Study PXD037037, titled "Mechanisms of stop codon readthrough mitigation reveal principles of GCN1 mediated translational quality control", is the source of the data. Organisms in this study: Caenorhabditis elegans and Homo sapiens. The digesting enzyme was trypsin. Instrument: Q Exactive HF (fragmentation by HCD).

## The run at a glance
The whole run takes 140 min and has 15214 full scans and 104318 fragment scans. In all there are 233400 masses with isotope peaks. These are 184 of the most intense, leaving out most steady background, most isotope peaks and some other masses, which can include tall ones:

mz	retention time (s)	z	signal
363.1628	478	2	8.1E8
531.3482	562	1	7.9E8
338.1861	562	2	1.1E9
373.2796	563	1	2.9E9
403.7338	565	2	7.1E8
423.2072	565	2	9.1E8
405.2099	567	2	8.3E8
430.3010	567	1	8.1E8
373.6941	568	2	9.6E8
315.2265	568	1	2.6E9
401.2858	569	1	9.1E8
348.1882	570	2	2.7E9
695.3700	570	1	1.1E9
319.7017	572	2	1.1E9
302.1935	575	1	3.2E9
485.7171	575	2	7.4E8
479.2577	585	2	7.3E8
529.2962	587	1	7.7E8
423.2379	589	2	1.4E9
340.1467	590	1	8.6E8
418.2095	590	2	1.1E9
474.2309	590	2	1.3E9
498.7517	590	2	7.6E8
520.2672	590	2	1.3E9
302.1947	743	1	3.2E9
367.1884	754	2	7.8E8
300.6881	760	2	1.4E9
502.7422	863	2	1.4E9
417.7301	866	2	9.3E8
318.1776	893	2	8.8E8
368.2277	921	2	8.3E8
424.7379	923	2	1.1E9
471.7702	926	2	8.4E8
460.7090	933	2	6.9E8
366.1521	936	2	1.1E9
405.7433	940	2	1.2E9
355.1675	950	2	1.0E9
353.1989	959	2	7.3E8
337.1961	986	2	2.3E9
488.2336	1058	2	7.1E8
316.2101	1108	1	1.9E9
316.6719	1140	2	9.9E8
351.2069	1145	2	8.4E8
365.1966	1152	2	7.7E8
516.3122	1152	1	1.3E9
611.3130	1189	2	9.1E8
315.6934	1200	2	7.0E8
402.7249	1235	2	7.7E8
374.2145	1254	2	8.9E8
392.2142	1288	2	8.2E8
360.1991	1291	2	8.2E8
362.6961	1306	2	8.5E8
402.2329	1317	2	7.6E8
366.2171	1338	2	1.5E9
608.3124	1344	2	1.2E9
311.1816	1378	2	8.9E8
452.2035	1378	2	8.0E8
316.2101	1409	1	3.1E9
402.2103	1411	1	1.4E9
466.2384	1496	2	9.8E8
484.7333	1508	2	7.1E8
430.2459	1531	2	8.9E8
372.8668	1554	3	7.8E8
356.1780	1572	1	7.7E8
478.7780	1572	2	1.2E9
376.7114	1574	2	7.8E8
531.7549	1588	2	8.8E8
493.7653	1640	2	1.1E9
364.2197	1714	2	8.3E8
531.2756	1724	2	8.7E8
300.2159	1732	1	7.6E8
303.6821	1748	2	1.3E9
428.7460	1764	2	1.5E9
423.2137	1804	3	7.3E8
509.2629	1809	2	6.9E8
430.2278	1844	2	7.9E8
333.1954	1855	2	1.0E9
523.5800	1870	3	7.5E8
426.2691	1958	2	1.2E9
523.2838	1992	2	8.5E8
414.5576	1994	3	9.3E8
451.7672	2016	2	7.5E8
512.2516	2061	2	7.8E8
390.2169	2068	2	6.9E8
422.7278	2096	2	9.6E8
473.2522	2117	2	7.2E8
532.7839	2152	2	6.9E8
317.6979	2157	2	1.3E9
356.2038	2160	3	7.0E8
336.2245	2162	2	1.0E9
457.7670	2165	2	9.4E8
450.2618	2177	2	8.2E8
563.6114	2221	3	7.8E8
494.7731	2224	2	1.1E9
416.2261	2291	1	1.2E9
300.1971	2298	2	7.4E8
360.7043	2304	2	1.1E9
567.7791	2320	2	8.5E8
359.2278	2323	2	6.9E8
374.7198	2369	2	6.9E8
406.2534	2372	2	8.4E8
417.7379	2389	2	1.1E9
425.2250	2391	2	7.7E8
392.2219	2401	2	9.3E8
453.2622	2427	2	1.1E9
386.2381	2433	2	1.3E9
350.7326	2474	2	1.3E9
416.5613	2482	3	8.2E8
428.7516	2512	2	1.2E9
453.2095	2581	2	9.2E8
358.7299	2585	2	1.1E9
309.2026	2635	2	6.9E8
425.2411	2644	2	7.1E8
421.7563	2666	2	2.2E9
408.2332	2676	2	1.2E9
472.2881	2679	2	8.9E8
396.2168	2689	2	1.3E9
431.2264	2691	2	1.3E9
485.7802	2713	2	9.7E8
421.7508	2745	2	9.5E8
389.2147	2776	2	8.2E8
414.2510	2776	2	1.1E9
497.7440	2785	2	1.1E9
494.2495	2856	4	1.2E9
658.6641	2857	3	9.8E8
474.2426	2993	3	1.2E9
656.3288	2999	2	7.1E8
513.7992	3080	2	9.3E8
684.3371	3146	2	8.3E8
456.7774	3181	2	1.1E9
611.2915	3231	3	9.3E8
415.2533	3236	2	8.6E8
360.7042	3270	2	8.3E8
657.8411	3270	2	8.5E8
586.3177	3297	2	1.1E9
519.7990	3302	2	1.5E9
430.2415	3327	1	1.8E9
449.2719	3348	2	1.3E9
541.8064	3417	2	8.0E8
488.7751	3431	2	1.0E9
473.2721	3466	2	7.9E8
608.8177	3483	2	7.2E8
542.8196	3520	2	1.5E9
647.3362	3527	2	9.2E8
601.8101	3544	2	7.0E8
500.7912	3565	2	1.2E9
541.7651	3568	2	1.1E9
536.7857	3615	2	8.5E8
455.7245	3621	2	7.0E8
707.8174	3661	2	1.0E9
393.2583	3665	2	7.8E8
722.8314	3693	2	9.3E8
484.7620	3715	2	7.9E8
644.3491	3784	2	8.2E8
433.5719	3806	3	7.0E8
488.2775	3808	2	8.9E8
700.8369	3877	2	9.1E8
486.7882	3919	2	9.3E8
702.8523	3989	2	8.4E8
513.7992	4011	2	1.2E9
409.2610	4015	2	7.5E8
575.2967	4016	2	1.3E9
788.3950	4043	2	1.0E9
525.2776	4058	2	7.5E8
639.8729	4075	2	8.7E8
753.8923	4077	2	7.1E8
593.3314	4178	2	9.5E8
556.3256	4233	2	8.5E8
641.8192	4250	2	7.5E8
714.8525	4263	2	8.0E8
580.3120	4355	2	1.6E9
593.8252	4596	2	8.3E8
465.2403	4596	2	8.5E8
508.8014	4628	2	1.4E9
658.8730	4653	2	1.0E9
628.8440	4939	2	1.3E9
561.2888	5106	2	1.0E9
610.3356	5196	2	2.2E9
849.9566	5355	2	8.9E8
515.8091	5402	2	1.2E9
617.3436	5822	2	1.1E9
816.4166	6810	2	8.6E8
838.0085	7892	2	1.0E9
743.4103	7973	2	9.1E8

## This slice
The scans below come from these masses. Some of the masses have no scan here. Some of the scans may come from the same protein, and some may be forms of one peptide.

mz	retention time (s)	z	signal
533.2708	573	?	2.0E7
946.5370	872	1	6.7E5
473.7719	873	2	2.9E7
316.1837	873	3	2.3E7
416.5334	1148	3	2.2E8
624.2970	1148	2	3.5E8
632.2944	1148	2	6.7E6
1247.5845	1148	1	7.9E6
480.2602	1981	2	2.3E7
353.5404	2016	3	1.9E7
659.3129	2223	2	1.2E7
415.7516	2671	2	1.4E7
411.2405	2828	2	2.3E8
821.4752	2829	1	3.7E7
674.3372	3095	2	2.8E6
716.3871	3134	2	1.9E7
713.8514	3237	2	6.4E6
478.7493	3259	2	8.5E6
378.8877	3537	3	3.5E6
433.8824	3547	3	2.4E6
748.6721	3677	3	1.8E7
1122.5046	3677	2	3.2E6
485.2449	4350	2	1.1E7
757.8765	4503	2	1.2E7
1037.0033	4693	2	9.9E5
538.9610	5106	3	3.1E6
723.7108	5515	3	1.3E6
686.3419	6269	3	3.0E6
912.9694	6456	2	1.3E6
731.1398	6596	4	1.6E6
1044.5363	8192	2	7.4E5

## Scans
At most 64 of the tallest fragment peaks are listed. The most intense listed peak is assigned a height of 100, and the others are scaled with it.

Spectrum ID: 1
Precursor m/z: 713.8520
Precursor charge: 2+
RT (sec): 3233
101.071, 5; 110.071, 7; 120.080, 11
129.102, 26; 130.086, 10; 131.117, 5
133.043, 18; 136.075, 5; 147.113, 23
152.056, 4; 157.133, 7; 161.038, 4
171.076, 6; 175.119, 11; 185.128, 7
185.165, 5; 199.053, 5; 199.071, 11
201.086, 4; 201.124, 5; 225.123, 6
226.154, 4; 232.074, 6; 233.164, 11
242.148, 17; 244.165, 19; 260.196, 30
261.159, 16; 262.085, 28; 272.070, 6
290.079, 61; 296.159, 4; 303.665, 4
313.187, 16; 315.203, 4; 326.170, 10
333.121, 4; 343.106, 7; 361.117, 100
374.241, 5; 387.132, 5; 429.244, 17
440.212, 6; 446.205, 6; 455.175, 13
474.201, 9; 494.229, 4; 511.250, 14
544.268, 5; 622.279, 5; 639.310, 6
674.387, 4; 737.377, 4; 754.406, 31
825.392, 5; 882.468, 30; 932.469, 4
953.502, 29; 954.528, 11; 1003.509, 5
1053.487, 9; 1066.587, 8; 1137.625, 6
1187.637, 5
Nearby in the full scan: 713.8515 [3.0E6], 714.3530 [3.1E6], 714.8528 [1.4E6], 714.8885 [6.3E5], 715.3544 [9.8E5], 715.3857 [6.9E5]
Interpreted peaks:
m/z 147.113: y1 +K
m/z 244.165: y2 +P
m/z 315.203: y3 +A
m/z 429.244: y4 +N
m/z 544.268: y5 +D
m/z 754.406: y7 +PL
m/z 882.468: y9 +GA
m/z 953.502: y10 +A
m/z 1066.587: y11 +L
m/z 1137.625: y12 +A
m/z 290.079: b2 +C[+57.0215]E
m/z 361.117: b3 +A
m/z 474.201: b4 +L
m/z 129.102: y1-H2O
m/z 130.086: y1-NH3
m/z 226.154: y2-H2O
m/z 737.377: y7-NH3
m/z 272.070: b2-H2O
m/z 343.106: b3-H2O
m/z 133.043: a1
m/z 262.085: a2
m/z 333.121: a3
m/z 446.205: a4
m/z 157.133: int. AL-CO
m/z 185.128: int. AL
m/z 201.086: int. EA
m/z 242.148: int. LAG
m/z 313.187: int. ALAG
m/z 326.170: int. PLD
m/z 440.212: int. PLDN
m/z 511.250: int. PLDNA
Putative peptide: C[+57.0215]EALAGAPLDNAPK (prob. 99%)

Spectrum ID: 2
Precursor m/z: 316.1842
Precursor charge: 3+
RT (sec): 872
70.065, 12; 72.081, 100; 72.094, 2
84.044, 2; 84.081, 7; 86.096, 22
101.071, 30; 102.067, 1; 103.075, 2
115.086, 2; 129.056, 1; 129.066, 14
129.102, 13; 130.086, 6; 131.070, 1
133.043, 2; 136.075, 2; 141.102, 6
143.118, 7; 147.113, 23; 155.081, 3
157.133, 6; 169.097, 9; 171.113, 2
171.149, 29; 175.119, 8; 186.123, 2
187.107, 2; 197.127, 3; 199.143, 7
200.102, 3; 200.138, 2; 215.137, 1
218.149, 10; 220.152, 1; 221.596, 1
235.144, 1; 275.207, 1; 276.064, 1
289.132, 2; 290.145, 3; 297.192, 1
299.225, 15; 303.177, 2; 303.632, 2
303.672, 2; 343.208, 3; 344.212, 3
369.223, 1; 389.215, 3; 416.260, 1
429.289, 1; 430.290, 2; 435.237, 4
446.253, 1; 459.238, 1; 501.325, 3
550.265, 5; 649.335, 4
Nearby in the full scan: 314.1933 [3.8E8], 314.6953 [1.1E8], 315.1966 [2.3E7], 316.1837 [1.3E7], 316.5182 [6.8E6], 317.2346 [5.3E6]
Interpreted peaks:
m/z 147.113: y1 +K
m/z 275.207: y2 +K
m/z 435.237: y3 +C[+57.0215]
m/z 550.265: y4 +D
m/z 649.335: y5 +V
m/z 199.143: b2 +VV
m/z 129.102: y1-H2O
m/z 130.086: y1-NH3
m/z 171.149: a2
m/z 276.064: int. DC[+57.0215]
m/z 289.132: int. C[+57.0215]K
m/z 72.081: immonium V
m/z 84.081: immonium K-NH3
m/z 133.043: immonium C(cam)
Putative peptide: VVVVDC[+57.0215]KK (prob. 99%)

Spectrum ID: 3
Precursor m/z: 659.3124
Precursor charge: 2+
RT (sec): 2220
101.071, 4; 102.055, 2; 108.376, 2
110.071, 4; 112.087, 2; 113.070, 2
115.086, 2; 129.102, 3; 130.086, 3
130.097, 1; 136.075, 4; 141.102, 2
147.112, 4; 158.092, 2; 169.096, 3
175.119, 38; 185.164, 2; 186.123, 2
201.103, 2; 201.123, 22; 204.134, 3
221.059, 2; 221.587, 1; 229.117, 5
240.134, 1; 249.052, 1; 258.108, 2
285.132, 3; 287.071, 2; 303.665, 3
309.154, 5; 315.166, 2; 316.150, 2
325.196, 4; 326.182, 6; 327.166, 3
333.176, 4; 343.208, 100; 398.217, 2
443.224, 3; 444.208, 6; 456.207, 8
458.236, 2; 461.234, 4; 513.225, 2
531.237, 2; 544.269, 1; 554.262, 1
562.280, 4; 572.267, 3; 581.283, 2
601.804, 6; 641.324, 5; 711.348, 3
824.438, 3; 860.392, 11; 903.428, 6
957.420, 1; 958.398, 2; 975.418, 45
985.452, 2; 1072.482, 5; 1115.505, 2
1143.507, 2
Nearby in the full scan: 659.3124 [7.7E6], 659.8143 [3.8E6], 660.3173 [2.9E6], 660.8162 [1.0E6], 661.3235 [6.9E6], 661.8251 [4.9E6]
Interpreted peaks:
m/z 175.119: y1 +R
m/z 343.208: y3 +PA
m/z 458.236: y4 +D
m/z 601.804: y10++
m/z 229.117: b2 +DI
m/z 316.150: b3 +S
m/z 860.392: b7
m/z 975.418: b8 +D
m/z 1143.507: b10 +PA
m/z 158.092: y1-NH3
m/z 325.196: y3-H2O
m/z 326.182: y3-NH3
m/z 711.348: y6-H2O
m/z 824.438: y7-H2O
m/z 985.452: y8-NH3
m/z 958.398: b8-NH3
m/z 201.123: a2
m/z 141.102: int. PA-CO
m/z 169.096: int. PA
m/z 112.087: immonium R-NH3
Putative peptide: DISC[+57.0215]LN[+0.9840]RDPAR (prob. 35%); or another sequence or form (prob. 65%)

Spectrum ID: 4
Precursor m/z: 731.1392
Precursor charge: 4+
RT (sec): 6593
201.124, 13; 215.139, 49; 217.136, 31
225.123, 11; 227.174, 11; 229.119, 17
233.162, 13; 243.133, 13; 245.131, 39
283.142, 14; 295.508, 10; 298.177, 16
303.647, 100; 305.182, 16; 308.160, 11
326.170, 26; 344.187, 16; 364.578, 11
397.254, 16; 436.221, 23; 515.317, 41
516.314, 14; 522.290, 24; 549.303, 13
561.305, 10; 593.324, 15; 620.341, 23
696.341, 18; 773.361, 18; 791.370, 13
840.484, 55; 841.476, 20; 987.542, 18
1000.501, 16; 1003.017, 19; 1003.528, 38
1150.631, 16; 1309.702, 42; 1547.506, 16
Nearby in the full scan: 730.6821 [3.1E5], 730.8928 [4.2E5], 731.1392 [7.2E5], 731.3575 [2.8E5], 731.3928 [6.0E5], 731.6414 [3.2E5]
Interpreted peaks:
m/z 397.254: y3 +HLK
m/z 1000.501: y9
m/z 1309.702: y12 +PLV
m/z 1003.017: y18++
m/z 243.133: b2 +EL
m/z 225.123: b2-H2O
m/z 326.170: b3-H2O
m/z 215.139: a2
m/z 696.341: int. PSFINH
m/z 1003.528: y18++ iso1
Putative peptide: ELTLTATSVPSFINHPLVC[+57.0215]GPAFAHLK picked at isotope +1 (prob. 85%); or another sequence or form (prob. 15%)

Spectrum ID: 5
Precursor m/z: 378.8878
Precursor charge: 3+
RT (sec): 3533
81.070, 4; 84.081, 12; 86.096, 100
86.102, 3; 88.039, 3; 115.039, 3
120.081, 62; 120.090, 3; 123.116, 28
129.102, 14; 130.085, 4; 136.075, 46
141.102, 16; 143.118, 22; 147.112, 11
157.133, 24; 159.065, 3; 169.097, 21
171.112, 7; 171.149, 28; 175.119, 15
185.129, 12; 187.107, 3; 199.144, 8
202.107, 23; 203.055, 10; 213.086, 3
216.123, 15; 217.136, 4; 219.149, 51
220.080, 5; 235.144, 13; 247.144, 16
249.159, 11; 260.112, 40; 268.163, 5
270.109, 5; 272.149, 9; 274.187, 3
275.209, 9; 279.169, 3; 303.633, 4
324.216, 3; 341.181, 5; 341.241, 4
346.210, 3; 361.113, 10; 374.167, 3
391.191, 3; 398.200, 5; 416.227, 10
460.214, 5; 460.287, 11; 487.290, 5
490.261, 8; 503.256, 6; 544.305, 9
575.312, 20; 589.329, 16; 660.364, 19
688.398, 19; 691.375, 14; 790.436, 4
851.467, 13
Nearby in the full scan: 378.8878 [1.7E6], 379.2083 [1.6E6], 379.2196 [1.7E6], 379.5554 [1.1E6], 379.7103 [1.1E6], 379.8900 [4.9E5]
Interpreted peaks:
m/z 175.119: y1 +R
m/z 274.187: y2 +V
m/z 460.287: y3 +K[+58.0055]
m/z 575.312: y4 +D
m/z 688.398: y5 +I
m/z 851.467: y6 +Y
m/z 185.129: b2 +LA
m/z 157.133: a2
m/z 86.096: immonium L/I
m/z 88.039: immonium D
m/z 136.075: immonium Y
Putative peptide: LAVYIDK[+58.0055]VR (prob. 75%); or another sequence or form (prob. 25%)

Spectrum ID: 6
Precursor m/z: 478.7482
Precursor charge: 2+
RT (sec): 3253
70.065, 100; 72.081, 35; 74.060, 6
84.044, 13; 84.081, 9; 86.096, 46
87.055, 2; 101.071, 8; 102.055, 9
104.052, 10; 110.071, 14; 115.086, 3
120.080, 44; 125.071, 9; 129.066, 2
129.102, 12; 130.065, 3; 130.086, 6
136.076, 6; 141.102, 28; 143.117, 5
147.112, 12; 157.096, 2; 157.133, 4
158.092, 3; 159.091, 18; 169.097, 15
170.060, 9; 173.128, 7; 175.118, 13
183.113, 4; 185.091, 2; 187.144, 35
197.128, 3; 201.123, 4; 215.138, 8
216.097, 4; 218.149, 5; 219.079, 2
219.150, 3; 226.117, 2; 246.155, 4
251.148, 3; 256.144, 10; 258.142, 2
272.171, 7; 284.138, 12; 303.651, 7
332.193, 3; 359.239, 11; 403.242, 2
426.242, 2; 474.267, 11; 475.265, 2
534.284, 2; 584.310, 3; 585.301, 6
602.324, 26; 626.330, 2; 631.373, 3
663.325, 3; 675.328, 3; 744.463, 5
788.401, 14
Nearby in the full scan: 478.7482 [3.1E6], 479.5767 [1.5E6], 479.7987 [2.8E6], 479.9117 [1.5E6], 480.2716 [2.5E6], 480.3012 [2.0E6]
Interpreted peaks:
m/z 175.118: y1 +R
m/z 246.155: y2 +A
m/z 359.239: y3 +L
m/z 474.267: y4 +D
m/z 602.324: y5 +Q
m/z 788.401: y6 +W
m/z 169.097: b2 +AP
m/z 158.092: y1-NH3
m/z 584.310: y5-H2O
m/z 585.301: y5-NH3
m/z 141.102: a2
m/z 256.144: int. PW-CO
m/z 284.138: int. PW
m/z 70.065: immonium P
m/z 84.044: immonium Q-NH3
m/z 86.096: immonium L/I
m/z 101.071: immonium Q
m/z 159.091: immonium W
Putative peptide: APWQDLAR (prob. 99%)
Likely interfering peptide: RFVMEVEVDGQK, 3+, precursor 479.58. Ions: y1 147.112, y3 332.193, b3 403.242, b4 534.284, b5 663.325, y6 675.328

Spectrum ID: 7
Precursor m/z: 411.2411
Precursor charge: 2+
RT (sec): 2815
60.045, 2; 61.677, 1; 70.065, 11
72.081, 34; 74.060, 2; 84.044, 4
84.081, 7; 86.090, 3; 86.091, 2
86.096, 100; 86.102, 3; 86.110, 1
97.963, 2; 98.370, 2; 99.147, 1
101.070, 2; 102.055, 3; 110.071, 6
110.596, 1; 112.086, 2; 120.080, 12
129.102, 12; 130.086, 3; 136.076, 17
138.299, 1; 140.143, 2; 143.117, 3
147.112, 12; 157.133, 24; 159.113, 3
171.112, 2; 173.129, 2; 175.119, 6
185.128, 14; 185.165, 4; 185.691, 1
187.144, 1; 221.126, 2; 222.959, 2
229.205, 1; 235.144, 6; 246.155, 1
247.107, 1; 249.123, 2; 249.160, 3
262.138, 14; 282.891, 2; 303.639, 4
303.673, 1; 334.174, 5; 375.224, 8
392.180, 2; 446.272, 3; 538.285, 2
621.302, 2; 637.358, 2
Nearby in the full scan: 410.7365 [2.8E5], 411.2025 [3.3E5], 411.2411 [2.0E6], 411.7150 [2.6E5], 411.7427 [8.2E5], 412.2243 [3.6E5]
Interpreted peaks:
m/z 147.112: y1 +K
m/z 262.138: y2 +D
m/z 375.224: y3 +I
m/z 538.285: y4 +Y
m/z 637.358: y5 +V
m/z 185.128: b2 +LA
m/z 129.102: y1-H2O
m/z 130.086: y1-NH3
m/z 157.133: a2
m/z 143.117: int. AV-CO
m/z 171.112: int. AV
m/z 334.174: int. AVY
m/z 392.180: int. YID
m/z 72.081: immonium V
m/z 84.081: immonium K-NH3
m/z 86.096: immonium L/I
m/z 136.076: immonium Y
Putative peptide: LAVYIDK (prob. 98%)

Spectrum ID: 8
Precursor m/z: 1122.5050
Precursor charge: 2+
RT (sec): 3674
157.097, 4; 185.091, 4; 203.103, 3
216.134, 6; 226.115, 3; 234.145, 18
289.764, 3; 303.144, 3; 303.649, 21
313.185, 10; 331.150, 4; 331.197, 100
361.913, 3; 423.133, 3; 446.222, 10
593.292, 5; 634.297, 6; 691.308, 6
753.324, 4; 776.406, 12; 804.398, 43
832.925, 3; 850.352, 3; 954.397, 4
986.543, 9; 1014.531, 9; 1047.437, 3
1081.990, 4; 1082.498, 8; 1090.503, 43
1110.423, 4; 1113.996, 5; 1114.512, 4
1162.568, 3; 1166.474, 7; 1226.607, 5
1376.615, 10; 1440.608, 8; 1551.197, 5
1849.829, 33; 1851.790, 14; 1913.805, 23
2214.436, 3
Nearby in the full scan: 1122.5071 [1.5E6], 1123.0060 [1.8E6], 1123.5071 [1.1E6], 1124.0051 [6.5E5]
Interpreted peaks:
m/z 234.145: y2 +SK
m/z 331.197: y3 +P
m/z 446.222: y4 +D
m/z 593.292: y5 +F
m/z 753.324: y6 +C[+57.0215]
m/z 954.397: y8 +SN
m/z 1440.608: y12
m/z 634.297: b5
m/z 691.308: b6 +G
m/z 804.398: b7 +L
m/z 1014.531: b9 +PI
m/z 1913.805: b16
m/z 216.134: y2-H2O
m/z 313.185: y3-H2O
m/z 1166.474: y10-CH4SO
m/z 1376.615: y12-CH4SO
m/z 303.144: b2-NH3
m/z 1226.607: b11-CH4SO
m/z 776.406: a7
m/z 986.543: a9
m/z 1090.503: prec-CH4SO++
m/z 1113.996: prec-NH3++
m/z 157.097: int. PS-CO
m/z 185.091: int. PS
m/z 423.133: int. C[+57.0215]FD
Putative peptide: YREANGLPIM[+15.9949]ESNC[+57.0215]FDPSK (prob. 99%)

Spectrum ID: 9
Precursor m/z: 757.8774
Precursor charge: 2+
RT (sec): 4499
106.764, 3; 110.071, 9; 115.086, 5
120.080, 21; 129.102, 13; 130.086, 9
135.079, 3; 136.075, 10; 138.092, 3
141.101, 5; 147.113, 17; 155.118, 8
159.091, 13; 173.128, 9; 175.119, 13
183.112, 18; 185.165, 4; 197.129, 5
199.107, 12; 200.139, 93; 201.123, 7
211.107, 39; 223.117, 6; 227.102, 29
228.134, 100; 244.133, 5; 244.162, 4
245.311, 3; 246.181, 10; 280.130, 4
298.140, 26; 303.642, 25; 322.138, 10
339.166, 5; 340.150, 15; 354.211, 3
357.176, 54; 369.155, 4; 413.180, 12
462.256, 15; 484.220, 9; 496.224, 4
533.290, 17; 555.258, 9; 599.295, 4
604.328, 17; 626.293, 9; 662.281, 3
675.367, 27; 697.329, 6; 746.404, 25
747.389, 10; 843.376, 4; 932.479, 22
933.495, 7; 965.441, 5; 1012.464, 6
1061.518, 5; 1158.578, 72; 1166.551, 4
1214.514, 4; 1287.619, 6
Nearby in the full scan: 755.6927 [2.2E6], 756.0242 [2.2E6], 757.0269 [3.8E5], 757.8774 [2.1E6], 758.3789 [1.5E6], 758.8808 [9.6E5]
Interpreted peaks:
m/z 147.113: y1 +K
m/z 246.181: y2 +V
m/z 462.256: y4 +SE
m/z 533.290: y5 +A
m/z 604.328: y6 +A
m/z 675.367: y7 +A
m/z 746.404: y8 +A
m/z 932.479: y9 +W
m/z 1061.518: y10 +E
m/z 1158.578: y11 +P
m/z 1287.619: y12 +E
m/z 228.134: b2 +NL
m/z 357.176: b3 +E
m/z 129.102: y1-H2O
m/z 130.086: y1-NH3
m/z 211.107: b2-NH3
m/z 339.166: b3-H2O
m/z 340.150: b3-NH3
m/z 965.441: b9-NH3
m/z 200.139: a2
m/z 199.107: int. EP-CO
m/z 227.102: int. EP
m/z 413.180: int. PEW
m/z 484.220: int. PEWA
m/z 555.258: int. PEWAA
m/z 626.293: int. PEWAAA
m/z 159.091: immonium W
Putative peptide: NLEPEWAAAASEVK (prob. 99%)

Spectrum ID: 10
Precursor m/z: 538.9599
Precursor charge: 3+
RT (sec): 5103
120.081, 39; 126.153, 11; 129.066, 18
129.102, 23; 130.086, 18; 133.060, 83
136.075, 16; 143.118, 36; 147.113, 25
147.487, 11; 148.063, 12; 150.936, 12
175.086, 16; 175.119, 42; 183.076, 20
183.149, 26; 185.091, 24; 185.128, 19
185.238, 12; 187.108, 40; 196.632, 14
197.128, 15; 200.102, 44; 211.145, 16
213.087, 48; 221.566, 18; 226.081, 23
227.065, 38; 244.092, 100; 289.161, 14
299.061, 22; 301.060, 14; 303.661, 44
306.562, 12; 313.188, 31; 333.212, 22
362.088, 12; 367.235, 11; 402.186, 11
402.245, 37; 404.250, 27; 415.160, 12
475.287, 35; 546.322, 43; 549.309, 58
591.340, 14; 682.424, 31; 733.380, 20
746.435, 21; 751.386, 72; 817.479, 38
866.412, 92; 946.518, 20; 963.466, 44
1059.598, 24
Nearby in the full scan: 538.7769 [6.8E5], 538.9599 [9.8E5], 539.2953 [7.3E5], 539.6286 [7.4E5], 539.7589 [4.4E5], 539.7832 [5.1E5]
Interpreted peaks:
m/z 147.113: y1 +K
m/z 333.212: y2 +K[+58.0055]
m/z 404.250: y3 +A
m/z 475.287: y4 +A
m/z 546.322: y5 +A
m/z 746.435: y7 +SL
m/z 817.479: y8 +A
m/z 946.518: y9 +E
m/z 1059.598: y10 +L
m/z 244.092: b2 +DQ
m/z 129.102: y1-H2O
m/z 130.086: y1-NH3
m/z 226.081: b2-H2O
m/z 227.065: b2-NH3
m/z 313.188: int. QIA
Putative peptide: DQIAQLEASLAAAK[+58.0055]K (prob. 75%); or another sequence or form (prob. 25%)

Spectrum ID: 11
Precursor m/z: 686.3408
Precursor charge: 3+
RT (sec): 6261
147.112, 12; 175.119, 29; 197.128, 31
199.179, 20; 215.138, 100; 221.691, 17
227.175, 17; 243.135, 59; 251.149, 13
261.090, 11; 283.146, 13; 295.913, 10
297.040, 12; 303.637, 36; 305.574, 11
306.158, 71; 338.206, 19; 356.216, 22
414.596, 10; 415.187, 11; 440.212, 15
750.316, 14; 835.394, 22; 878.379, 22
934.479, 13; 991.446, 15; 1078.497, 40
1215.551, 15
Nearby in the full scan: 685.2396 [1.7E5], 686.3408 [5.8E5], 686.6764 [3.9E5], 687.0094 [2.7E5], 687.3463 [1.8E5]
Interpreted peaks:
m/z 175.119: y1 +R
m/z 306.158: y2 +M
m/z 750.316: y6
m/z 878.379: y7 +Q
m/z 991.446: y8 +I
m/z 1078.497: y9 +S
m/z 1215.551: y10 +H
m/z 243.135: b2 +EI
m/z 356.216: b3 +L
m/z 338.206: b3-H2O
m/z 215.138: a2
m/z 199.179: int. IL-CO
m/z 227.175: int. IL
m/z 251.149: int. IH
m/z 261.090: int. EM
Putative peptide: EILLEMIHSIQNSQDMR (prob. 99%)

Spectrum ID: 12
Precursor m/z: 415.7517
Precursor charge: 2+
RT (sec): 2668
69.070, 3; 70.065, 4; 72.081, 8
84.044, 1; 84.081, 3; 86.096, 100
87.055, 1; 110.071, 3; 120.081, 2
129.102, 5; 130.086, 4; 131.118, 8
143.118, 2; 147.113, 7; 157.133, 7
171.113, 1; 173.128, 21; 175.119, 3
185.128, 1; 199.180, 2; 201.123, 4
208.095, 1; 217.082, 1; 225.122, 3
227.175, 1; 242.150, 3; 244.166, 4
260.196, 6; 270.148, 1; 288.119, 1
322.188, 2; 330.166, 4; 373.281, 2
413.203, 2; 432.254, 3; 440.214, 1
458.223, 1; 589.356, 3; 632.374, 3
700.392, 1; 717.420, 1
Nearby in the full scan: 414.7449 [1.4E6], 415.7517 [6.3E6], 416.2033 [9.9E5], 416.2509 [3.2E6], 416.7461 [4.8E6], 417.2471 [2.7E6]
Interpreted peaks:
m/z 147.113: y1 +K
m/z 260.196: y2 +L
m/z 373.281: y3 +I
m/z 589.356: y5 +TD
m/z 717.420: y6 +Q
m/z 242.150: b2 +IQ
m/z 458.223: b4 +TD
m/z 129.102: y1-H2O
m/z 130.086: y1-NH3
m/z 700.392: y6-NH3
m/z 225.122: b2-NH3
m/z 440.214: b4-H2O
m/z 199.180: int. IL-CO
m/z 217.082: int. TD
m/z 227.175: int. IL
m/z 330.166: int. TDI
m/z 84.044: immonium Q-NH3
m/z 84.081: immonium K-NH3
m/z 86.096: immonium L/I
Putative peptide: IQTDILK (prob. 90%)

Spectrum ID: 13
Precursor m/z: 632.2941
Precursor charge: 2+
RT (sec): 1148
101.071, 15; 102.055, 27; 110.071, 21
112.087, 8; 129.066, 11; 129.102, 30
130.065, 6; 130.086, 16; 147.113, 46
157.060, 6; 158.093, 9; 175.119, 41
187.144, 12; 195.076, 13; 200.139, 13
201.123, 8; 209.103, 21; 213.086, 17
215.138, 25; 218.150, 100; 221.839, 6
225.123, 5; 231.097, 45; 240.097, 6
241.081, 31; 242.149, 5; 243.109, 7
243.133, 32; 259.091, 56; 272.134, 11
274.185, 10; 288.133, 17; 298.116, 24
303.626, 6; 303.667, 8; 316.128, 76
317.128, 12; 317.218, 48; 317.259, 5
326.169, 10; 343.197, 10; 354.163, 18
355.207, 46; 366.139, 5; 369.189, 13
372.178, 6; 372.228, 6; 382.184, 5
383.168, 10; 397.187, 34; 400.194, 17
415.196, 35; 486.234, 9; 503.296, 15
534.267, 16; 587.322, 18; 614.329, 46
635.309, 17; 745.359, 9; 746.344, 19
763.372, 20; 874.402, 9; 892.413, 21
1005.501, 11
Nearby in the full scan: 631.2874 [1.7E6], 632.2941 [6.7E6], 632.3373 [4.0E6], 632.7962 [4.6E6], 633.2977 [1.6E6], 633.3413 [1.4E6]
Interpreted peaks:
m/z 147.113: y1 +K
m/z 218.150: y2 +A
m/z 534.267: y4 +YH[+15.9949]
m/z 635.309: y5 +T
m/z 763.372: y6 +Q
m/z 382.184: y6++
m/z 892.413: y7 +E
m/z 1005.501: y8 +L
m/z 259.091: b2 +EE
m/z 372.178: b3 +L
m/z 129.102: y1-H2O
m/z 130.086: y1-NH3
m/z 200.139: y2-H2O
m/z 201.123: y2-NH3
m/z 745.359: y6-H2O
m/z 746.344: y6-NH3
m/z 874.402: y7-H2O
m/z 241.081: b2-H2O
m/z 354.163: b3-H2O
m/z 102.055: a1
m/z 231.097: a2
m/z 101.071: immonium Q
m/z 110.071: immonium H
Putative peptide: EELEQTYH[+15.9949]AK (prob. 25%); or another sequence or form (prob. 75%)

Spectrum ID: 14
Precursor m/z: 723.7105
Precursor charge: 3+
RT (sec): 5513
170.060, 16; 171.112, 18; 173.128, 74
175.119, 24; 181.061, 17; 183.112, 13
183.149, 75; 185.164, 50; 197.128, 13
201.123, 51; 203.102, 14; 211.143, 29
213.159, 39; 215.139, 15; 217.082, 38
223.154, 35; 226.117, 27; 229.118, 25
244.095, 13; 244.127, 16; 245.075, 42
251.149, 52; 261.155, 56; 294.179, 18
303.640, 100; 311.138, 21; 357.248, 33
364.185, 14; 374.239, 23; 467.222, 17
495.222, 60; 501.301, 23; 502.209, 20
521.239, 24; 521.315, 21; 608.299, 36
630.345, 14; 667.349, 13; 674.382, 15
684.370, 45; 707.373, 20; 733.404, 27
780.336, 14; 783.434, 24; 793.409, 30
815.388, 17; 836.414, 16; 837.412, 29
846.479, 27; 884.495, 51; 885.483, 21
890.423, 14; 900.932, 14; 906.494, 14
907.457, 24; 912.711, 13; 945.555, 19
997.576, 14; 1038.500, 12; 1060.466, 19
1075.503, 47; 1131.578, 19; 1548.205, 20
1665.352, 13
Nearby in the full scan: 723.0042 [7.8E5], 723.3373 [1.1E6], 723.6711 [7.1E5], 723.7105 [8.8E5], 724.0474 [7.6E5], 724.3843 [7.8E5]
Interpreted peaks:
m/z 261.155: y2 +NK
m/z 374.239: y3 +L
m/z 521.315: y4 +F
m/z 684.370: y5 +Y
m/z 783.434: y6 +V
m/z 884.495: y7 +T
m/z 997.576: y8 +I
m/z 201.123: b2 +VT
m/z 667.349: b6
m/z 1075.503: b10
m/z 244.127: y2-NH3
m/z 183.112: b2-H2O
m/z 837.412: b8-H2O
m/z 173.128: a2
m/z 364.185: int. TVY
m/z 467.222: int. ETVH
Putative peptide: VTETVHTSYGPITVYFLNK (prob. 99%)

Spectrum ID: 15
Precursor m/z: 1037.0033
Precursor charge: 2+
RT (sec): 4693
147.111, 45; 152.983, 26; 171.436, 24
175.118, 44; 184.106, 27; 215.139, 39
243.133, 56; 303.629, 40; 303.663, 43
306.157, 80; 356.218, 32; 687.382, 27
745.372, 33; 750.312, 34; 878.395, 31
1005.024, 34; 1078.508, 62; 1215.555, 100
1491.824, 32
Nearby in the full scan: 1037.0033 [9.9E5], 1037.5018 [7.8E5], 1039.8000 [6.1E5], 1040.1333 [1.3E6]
Relative to scan 11, this peptide measures about 15.99 Da heavier. The peaks in common include scan 11's b2, b3, y1, y2, y6, y7, y9 and y10.
Interpreted peaks:
m/z 175.118: y1 +R
m/z 306.157: y2 +M
m/z 750.312: y6
m/z 878.395: y7 +Q
m/z 1078.508: y9 +SI
m/z 1215.555: y10 +H
m/z 243.133: b2 +EI
m/z 356.218: b3 +L
m/z 745.372: b6 +LEM[+15.9949]
m/z 215.139: a2
Putative peptide: EILLEM[+15.9949]IHSIQNSQDMR (prob. 99%)

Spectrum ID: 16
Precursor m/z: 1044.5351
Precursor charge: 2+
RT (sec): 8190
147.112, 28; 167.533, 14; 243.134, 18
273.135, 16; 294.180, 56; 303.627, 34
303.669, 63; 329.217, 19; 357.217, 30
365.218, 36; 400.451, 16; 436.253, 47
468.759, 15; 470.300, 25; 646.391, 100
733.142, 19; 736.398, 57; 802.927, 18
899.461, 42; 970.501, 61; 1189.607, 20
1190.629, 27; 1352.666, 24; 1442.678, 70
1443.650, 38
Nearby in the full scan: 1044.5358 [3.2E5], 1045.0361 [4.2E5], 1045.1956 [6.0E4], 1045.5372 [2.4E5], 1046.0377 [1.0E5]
Interpreted peaks:
m/z 147.112: y1 +K
m/z 294.180: y2 +F
m/z 365.218: y3 +A
m/z 436.253: y4 +A
m/z 646.391: y6 +PL
m/z 1189.607: y11
m/z 1352.666: y12 +Y
m/z 357.217: b3 +RTV
m/z 470.300: b4 +L
m/z 736.398: b6 +EH
m/z 899.461: b7 +Y
m/z 970.501: b8 +A
m/z 1442.678: b12
m/z 243.134: int. LE
Putative peptide: RTVLEHYALEDDPLAAFK (prob. 99%)

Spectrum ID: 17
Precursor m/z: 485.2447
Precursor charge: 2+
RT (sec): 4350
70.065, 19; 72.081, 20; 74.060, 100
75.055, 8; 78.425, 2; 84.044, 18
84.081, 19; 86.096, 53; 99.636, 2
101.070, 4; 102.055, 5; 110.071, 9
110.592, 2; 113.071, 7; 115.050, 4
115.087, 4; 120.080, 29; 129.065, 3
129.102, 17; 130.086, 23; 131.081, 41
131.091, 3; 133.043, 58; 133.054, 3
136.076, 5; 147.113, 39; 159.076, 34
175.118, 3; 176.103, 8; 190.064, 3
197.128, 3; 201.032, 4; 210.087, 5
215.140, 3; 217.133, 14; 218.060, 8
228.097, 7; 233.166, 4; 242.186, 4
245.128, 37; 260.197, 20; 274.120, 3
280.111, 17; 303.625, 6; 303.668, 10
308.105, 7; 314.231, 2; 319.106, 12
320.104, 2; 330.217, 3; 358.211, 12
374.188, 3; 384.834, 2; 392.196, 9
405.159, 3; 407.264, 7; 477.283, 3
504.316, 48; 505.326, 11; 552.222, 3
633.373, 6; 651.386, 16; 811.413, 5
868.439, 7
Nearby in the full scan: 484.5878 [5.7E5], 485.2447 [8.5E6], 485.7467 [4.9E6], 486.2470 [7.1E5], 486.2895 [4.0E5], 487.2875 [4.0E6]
Interpreted peaks:
m/z 147.113: y1 +K
m/z 260.197: y2 +I
m/z 407.264: y3 +F
m/z 504.316: y4 +P
m/z 651.386: y5 +F
m/z 811.413: y6 +C[+57.0215]
m/z 868.439: y7 +G
m/z 159.076: b2 +TG
m/z 319.106: b3 +C[+57.0215]
m/z 129.102: y1-H2O
m/z 130.086: y1-NH3
m/z 242.186: y2-H2O
m/z 74.060: a1
m/z 131.081: a2
m/z 190.064: int. GC[+57.0215]-CO
m/z 217.133: int. FP-CO
m/z 218.060: int. GC[+57.0215]
m/z 245.128: int. FP
m/z 280.111: int. C[+57.0215]F-CO
m/z 308.105: int. C[+57.0215]F
m/z 358.211: int. PFI
m/z 392.196: int. FPF
m/z 405.159: int. C[+57.0215]FP
m/z 70.065: immonium P
m/z 84.081: immonium K-NH3
m/z 86.096: immonium L/I
m/z 120.080: immonium F
m/z 133.043: immonium C(cam)
m/z 131.091: y1-NH3 iso1
Putative peptide: TGC[+57.0215]FPFIK (prob. 99%)

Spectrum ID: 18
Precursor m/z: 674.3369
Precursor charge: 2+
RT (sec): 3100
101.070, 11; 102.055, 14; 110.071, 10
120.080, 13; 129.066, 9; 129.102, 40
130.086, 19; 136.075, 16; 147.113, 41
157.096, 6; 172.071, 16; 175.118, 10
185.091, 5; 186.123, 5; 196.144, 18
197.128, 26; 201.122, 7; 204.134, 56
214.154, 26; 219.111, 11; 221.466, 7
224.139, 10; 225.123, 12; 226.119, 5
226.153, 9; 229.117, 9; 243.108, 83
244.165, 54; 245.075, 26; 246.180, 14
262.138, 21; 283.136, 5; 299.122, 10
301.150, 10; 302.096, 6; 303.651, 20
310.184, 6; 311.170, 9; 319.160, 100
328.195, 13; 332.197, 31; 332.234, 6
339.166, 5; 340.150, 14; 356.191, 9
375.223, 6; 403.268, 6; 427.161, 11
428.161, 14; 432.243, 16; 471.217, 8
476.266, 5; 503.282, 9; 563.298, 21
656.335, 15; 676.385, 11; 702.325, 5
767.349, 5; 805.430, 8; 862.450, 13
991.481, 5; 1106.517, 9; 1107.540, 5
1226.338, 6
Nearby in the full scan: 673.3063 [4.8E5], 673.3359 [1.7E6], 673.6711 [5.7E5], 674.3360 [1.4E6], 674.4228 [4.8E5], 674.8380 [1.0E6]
Interpreted peaks:
m/z 147.113: y1 +K
m/z 262.138: y2 +D
m/z 375.223: y3 +I
m/z 476.266: y4 +T
m/z 563.298: y5 +S
m/z 676.385: y6 +I
m/z 805.430: y7 +E
m/z 862.450: y8 +G
m/z 991.481: y9 +E
m/z 1106.517: y10 +D
m/z 129.102: y1-H2O
m/z 130.086: y1-NH3
m/z 224.139: b2-H2O
m/z 225.123: b2-NH3
m/z 339.166: b3-H2O
m/z 340.150: b3-NH3
m/z 767.349: b7-H2O
m/z 101.070: a1
m/z 214.154: a2
m/z 302.096: int. DEG
m/z 102.055: immonium E
Putative peptide: QLDEGEISTIDK (prob. 99%)

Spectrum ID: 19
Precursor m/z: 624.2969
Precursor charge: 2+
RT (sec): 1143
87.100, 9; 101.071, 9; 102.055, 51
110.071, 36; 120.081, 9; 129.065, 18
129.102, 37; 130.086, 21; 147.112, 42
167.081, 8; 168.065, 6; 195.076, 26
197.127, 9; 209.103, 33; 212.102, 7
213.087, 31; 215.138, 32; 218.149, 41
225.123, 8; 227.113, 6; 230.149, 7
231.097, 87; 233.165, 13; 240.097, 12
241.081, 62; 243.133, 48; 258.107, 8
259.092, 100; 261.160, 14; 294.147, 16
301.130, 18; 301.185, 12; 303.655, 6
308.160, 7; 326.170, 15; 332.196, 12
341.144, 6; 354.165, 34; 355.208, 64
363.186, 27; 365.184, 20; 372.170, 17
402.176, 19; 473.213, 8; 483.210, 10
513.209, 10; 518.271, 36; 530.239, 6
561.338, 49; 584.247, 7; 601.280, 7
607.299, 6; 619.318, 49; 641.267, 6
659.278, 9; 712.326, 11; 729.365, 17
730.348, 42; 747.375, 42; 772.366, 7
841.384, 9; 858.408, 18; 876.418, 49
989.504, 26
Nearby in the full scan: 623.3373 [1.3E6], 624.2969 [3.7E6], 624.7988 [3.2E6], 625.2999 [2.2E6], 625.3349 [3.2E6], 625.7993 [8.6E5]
Interpreted peaks:
m/z 147.112: y1 +K
m/z 218.149: y2 +A
m/z 355.208: y3 +H
m/z 518.271: y4 +Y
m/z 619.318: y5 +T
m/z 747.375: y6 +Q
m/z 876.418: y7 +E
m/z 989.504: y8 +L
m/z 259.092: b2 +EE
m/z 129.102: y1-H2O
m/z 130.086: y1-NH3
m/z 729.365: y6-H2O
m/z 730.348: y6-NH3
m/z 365.184: y6-H2O++
m/z 858.408: y7-H2O
m/z 241.081: b2-H2O
m/z 354.165: b3-H2O
m/z 483.210: b4-H2O
m/z 102.055: a1
m/z 231.097: a2
m/z 209.103: int. HA
m/z 215.138: int. EL-CO
m/z 225.123: int. EL-H2O
m/z 240.097: int. EQ-H2O
m/z 243.133: int. EL
m/z 258.107: int. EQ
m/z 301.130: int. YH
m/z 402.176: int. TYH
m/z 473.213: int. TYHA
m/z 101.071: immonium Q
m/z 110.071: immonium H
Putative peptide: EELEQTYHAK (prob. 99%)

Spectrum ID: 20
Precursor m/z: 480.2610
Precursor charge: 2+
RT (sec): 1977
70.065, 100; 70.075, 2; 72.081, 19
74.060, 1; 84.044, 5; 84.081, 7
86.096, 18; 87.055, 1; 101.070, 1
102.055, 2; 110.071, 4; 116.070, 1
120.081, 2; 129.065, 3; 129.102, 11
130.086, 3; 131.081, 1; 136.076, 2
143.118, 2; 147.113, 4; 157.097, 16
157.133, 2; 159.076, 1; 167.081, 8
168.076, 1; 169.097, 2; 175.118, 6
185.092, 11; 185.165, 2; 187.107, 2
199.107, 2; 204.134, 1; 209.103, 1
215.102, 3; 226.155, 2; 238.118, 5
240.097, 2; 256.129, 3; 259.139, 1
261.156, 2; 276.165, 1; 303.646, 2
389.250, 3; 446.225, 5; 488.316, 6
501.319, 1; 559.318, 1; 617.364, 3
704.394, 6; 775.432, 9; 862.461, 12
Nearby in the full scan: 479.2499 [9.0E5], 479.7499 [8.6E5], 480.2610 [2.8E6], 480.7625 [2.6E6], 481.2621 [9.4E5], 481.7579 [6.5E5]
Interpreted peaks:
m/z 175.118: y1 +R
m/z 276.165: y2 +T
m/z 389.250: y3 +L
m/z 488.316: y4 +V
m/z 617.364: y5 +E
m/z 704.394: y6 +S
m/z 775.432: y7 +A
m/z 862.461: y8 +S
m/z 185.092: b2 +PS
m/z 256.129: b3 +A
m/z 259.139: y2-NH3
m/z 167.081: b2-H2O
m/z 238.118: b3-H2O
m/z 157.097: a2
m/z 131.081: int. SA-CO
m/z 159.076: int. SA
m/z 70.065: immonium P
m/z 72.081: immonium V
m/z 74.060: immonium T
m/z 84.044: immonium E-H2O
m/z 86.096: immonium L/I
m/z 102.055: immonium E
Putative peptide: PSASEVLTR (prob. 99%)

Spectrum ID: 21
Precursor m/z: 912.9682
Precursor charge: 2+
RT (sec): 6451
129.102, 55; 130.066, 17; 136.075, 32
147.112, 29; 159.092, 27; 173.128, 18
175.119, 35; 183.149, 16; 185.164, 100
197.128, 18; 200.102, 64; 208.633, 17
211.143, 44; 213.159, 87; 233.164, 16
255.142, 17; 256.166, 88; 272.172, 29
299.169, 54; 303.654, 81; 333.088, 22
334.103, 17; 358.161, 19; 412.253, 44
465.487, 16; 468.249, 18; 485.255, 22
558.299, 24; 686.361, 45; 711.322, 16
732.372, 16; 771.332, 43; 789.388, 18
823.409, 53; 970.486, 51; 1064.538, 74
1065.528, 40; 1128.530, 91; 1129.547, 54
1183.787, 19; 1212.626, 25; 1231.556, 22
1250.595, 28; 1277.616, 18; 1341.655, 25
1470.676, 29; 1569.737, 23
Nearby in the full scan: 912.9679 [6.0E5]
Interpreted peaks:
m/z 175.119: y1 +R
m/z 272.172: y2 +P
m/z 558.299: y5 +QGT
m/z 686.361: y6 +Q
m/z 823.409: y7 +H
m/z 970.486: y8 +F
m/z 1212.626: y10 +EL
m/z 1341.655: y11 +E
m/z 1470.676: y12 +E
m/z 256.166: b3 +GVV
m/z 255.142: y2-NH3
m/z 1250.595: b11-NH3
m/z 129.102: a2
m/z 358.161: int. VEE
Putative peptide: GVVVEEELFHQQGTPR (prob. 99%)

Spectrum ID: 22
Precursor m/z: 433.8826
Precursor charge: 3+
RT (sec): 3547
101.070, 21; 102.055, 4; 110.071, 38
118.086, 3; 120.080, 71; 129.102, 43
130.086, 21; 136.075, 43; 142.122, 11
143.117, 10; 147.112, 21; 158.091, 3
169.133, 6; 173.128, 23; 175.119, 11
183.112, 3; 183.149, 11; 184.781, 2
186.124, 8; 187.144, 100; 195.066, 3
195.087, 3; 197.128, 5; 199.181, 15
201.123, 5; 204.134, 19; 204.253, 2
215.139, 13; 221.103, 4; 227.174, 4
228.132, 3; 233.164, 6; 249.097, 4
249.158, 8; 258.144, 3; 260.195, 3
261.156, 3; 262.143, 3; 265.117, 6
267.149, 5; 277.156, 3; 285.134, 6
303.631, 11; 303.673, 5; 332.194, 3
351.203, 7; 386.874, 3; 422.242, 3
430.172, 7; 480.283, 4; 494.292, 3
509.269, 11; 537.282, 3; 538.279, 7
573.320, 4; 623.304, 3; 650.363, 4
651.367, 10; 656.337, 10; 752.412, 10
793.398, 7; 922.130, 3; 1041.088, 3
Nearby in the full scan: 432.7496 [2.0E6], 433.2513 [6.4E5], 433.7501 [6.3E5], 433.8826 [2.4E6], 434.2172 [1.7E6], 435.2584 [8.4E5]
Interpreted peaks:
m/z 147.112: y1 +K
m/z 204.134: y2 +G
m/z 351.203: y3 +F
m/z 422.242: y4 +A
m/z 509.269: y5 +S
m/z 656.337: y6 +F
m/z 793.398: y7 +H
m/z 215.139: b2 +TL
m/z 129.102: y1-H2O
m/z 130.086: y1-NH3
m/z 186.124: y2-H2O
m/z 197.128: b2-H2O
m/z 187.144: a2
m/z 249.158: int. LY-CO
m/z 277.156: int. LY
m/z 285.134: int. HF
m/z 430.172: int. YEH
m/z 102.055: immonium E
m/z 110.071: immonium H
m/z 120.080: immonium F
m/z 136.075: immonium Y
Putative peptide: TLYEHFSAFGK (prob. 99%)

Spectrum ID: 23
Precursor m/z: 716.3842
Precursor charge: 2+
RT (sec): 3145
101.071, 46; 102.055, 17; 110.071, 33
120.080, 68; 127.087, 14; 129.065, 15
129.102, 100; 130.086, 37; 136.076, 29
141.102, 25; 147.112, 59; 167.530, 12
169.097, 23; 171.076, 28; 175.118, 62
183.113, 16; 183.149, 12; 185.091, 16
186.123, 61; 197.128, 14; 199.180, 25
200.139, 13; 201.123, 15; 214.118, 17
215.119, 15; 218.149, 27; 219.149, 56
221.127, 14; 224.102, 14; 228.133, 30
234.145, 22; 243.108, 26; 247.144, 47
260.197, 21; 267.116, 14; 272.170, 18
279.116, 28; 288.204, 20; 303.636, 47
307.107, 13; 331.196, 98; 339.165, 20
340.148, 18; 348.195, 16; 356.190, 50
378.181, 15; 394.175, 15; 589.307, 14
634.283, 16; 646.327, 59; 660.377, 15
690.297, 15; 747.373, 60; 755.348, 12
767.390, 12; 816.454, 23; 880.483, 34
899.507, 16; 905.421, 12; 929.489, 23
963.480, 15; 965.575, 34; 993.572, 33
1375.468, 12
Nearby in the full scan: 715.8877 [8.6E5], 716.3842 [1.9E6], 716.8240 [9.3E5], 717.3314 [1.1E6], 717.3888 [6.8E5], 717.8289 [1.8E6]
Interpreted peaks:
m/z 147.112: y1 +K
m/z 218.149: y2 +A
m/z 816.454: y9
m/z 963.480: y10 +M[+15.9949]
m/z 228.133: b2 +LN
m/z 356.190: b3 +Q
m/z 129.102: y1-H2O
m/z 130.086: y1-NH3
m/z 201.123: y2-NH3
m/z 339.165: b3-NH3
m/z 200.139: a2
m/z 101.071: immonium Q
Putative peptide: LNQIM[+15.9949]VGTGNGLAK (prob. 99%)

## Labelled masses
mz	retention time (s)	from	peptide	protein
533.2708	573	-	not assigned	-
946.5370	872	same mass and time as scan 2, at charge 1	VVVVDC[+57.0215]KK	TIMM50
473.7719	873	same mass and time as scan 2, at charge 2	VVVVDC[+57.0215]KK	TIMM50
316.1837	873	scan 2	VVVVDC[+57.0215]KK	TIMM50
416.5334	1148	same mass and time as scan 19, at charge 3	EELEQTYHAK	LMNB1
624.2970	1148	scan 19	EELEQTYHAK	LMNB1
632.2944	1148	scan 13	EELEQTYH[+15.9949]AK (only a guess)	LMNB1, if the peptide is right
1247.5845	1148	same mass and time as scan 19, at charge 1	EELEQTYHAK	LMNB1
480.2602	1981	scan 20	PSASEVLTR	C15orf61
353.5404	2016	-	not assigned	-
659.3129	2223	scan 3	DISC[+57.0215]LN[+0.9840]RDPAR (only a guess)	TIMM50, if the peptide is right
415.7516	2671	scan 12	IQTDILK	GOLM2 (or a close relative)
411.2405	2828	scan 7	LAVYIDK	LMNB1
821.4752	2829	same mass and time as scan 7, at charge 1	LAVYIDK	LMNB1
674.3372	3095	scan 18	QLDEGEISTIDK	P4HA1
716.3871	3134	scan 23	LNQIM[+15.9949]VGTGNGLAK	WDR70
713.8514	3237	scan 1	C[+57.0215]EALAGAPLDNAPK	MRPL12
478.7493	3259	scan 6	APWQDLAR	C15orf61
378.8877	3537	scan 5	LAVYIDK[+58.0055]VR (uncertain)	LMNB1, if the peptide is right
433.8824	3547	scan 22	TLYEHFSAFGK	PABPC4L
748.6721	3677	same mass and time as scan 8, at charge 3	YREANGLPIM[+15.9949]ESNC[+57.0215]FDPSK	NDUFB11
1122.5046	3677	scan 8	YREANGLPIM[+15.9949]ESNC[+57.0215]FDPSK	NDUFB11
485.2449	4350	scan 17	TGC[+57.0215]FPFIK	C15orf61
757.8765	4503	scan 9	NLEPEWAAAASEVK	PDIA6
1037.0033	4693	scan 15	EILLEM[+15.9949]IHSIQNSQDMR	BAG2
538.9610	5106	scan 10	DQIAQLEASLAAAK[+58.0055]K (uncertain)	LMNB1, if the peptide is right
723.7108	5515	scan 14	VTETVHTSYGPITVYFLNK	C15orf61
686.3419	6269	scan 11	EILLEMIHSIQNSQDMR	BAG2
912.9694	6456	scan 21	GVVVEEELFHQQGTPR	LMNB1
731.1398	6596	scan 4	ELTLTATSVPSFINHPLVC[+57.0215]GPAFAHLK picked at isotope +1	TRUB2
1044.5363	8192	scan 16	RTVLEHYALEDDPLAAFK	TIMM50

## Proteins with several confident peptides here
- Scans 2 and 16: 2 peptides of Mitochondrial import inner membrane translocase subunit TIM50 (TIMM50, Q3ZCQ8, Homo sapiens). These scans cover residues 244-251 and 295-312 of its 353 residues. Scan 3 may belong here too.
- Scans 6, 14, 17 and 20: 4 peptides of Uncharacterized protein C15orf61 (C15orf61, A6NNL5, Homo sapiens). These scans cover residues 30-38, 82-89, 95-102 and 132-150 of its 157 residues.
- Scans 7, 19 and 21: 3 peptides of Lamin-B1 (LMNB1, P20700, Homo sapiens). These scans cover residues 43-49, 262-271 and 562-577 of its 586 residues. Scans 5, 10 and 13 may belong here too.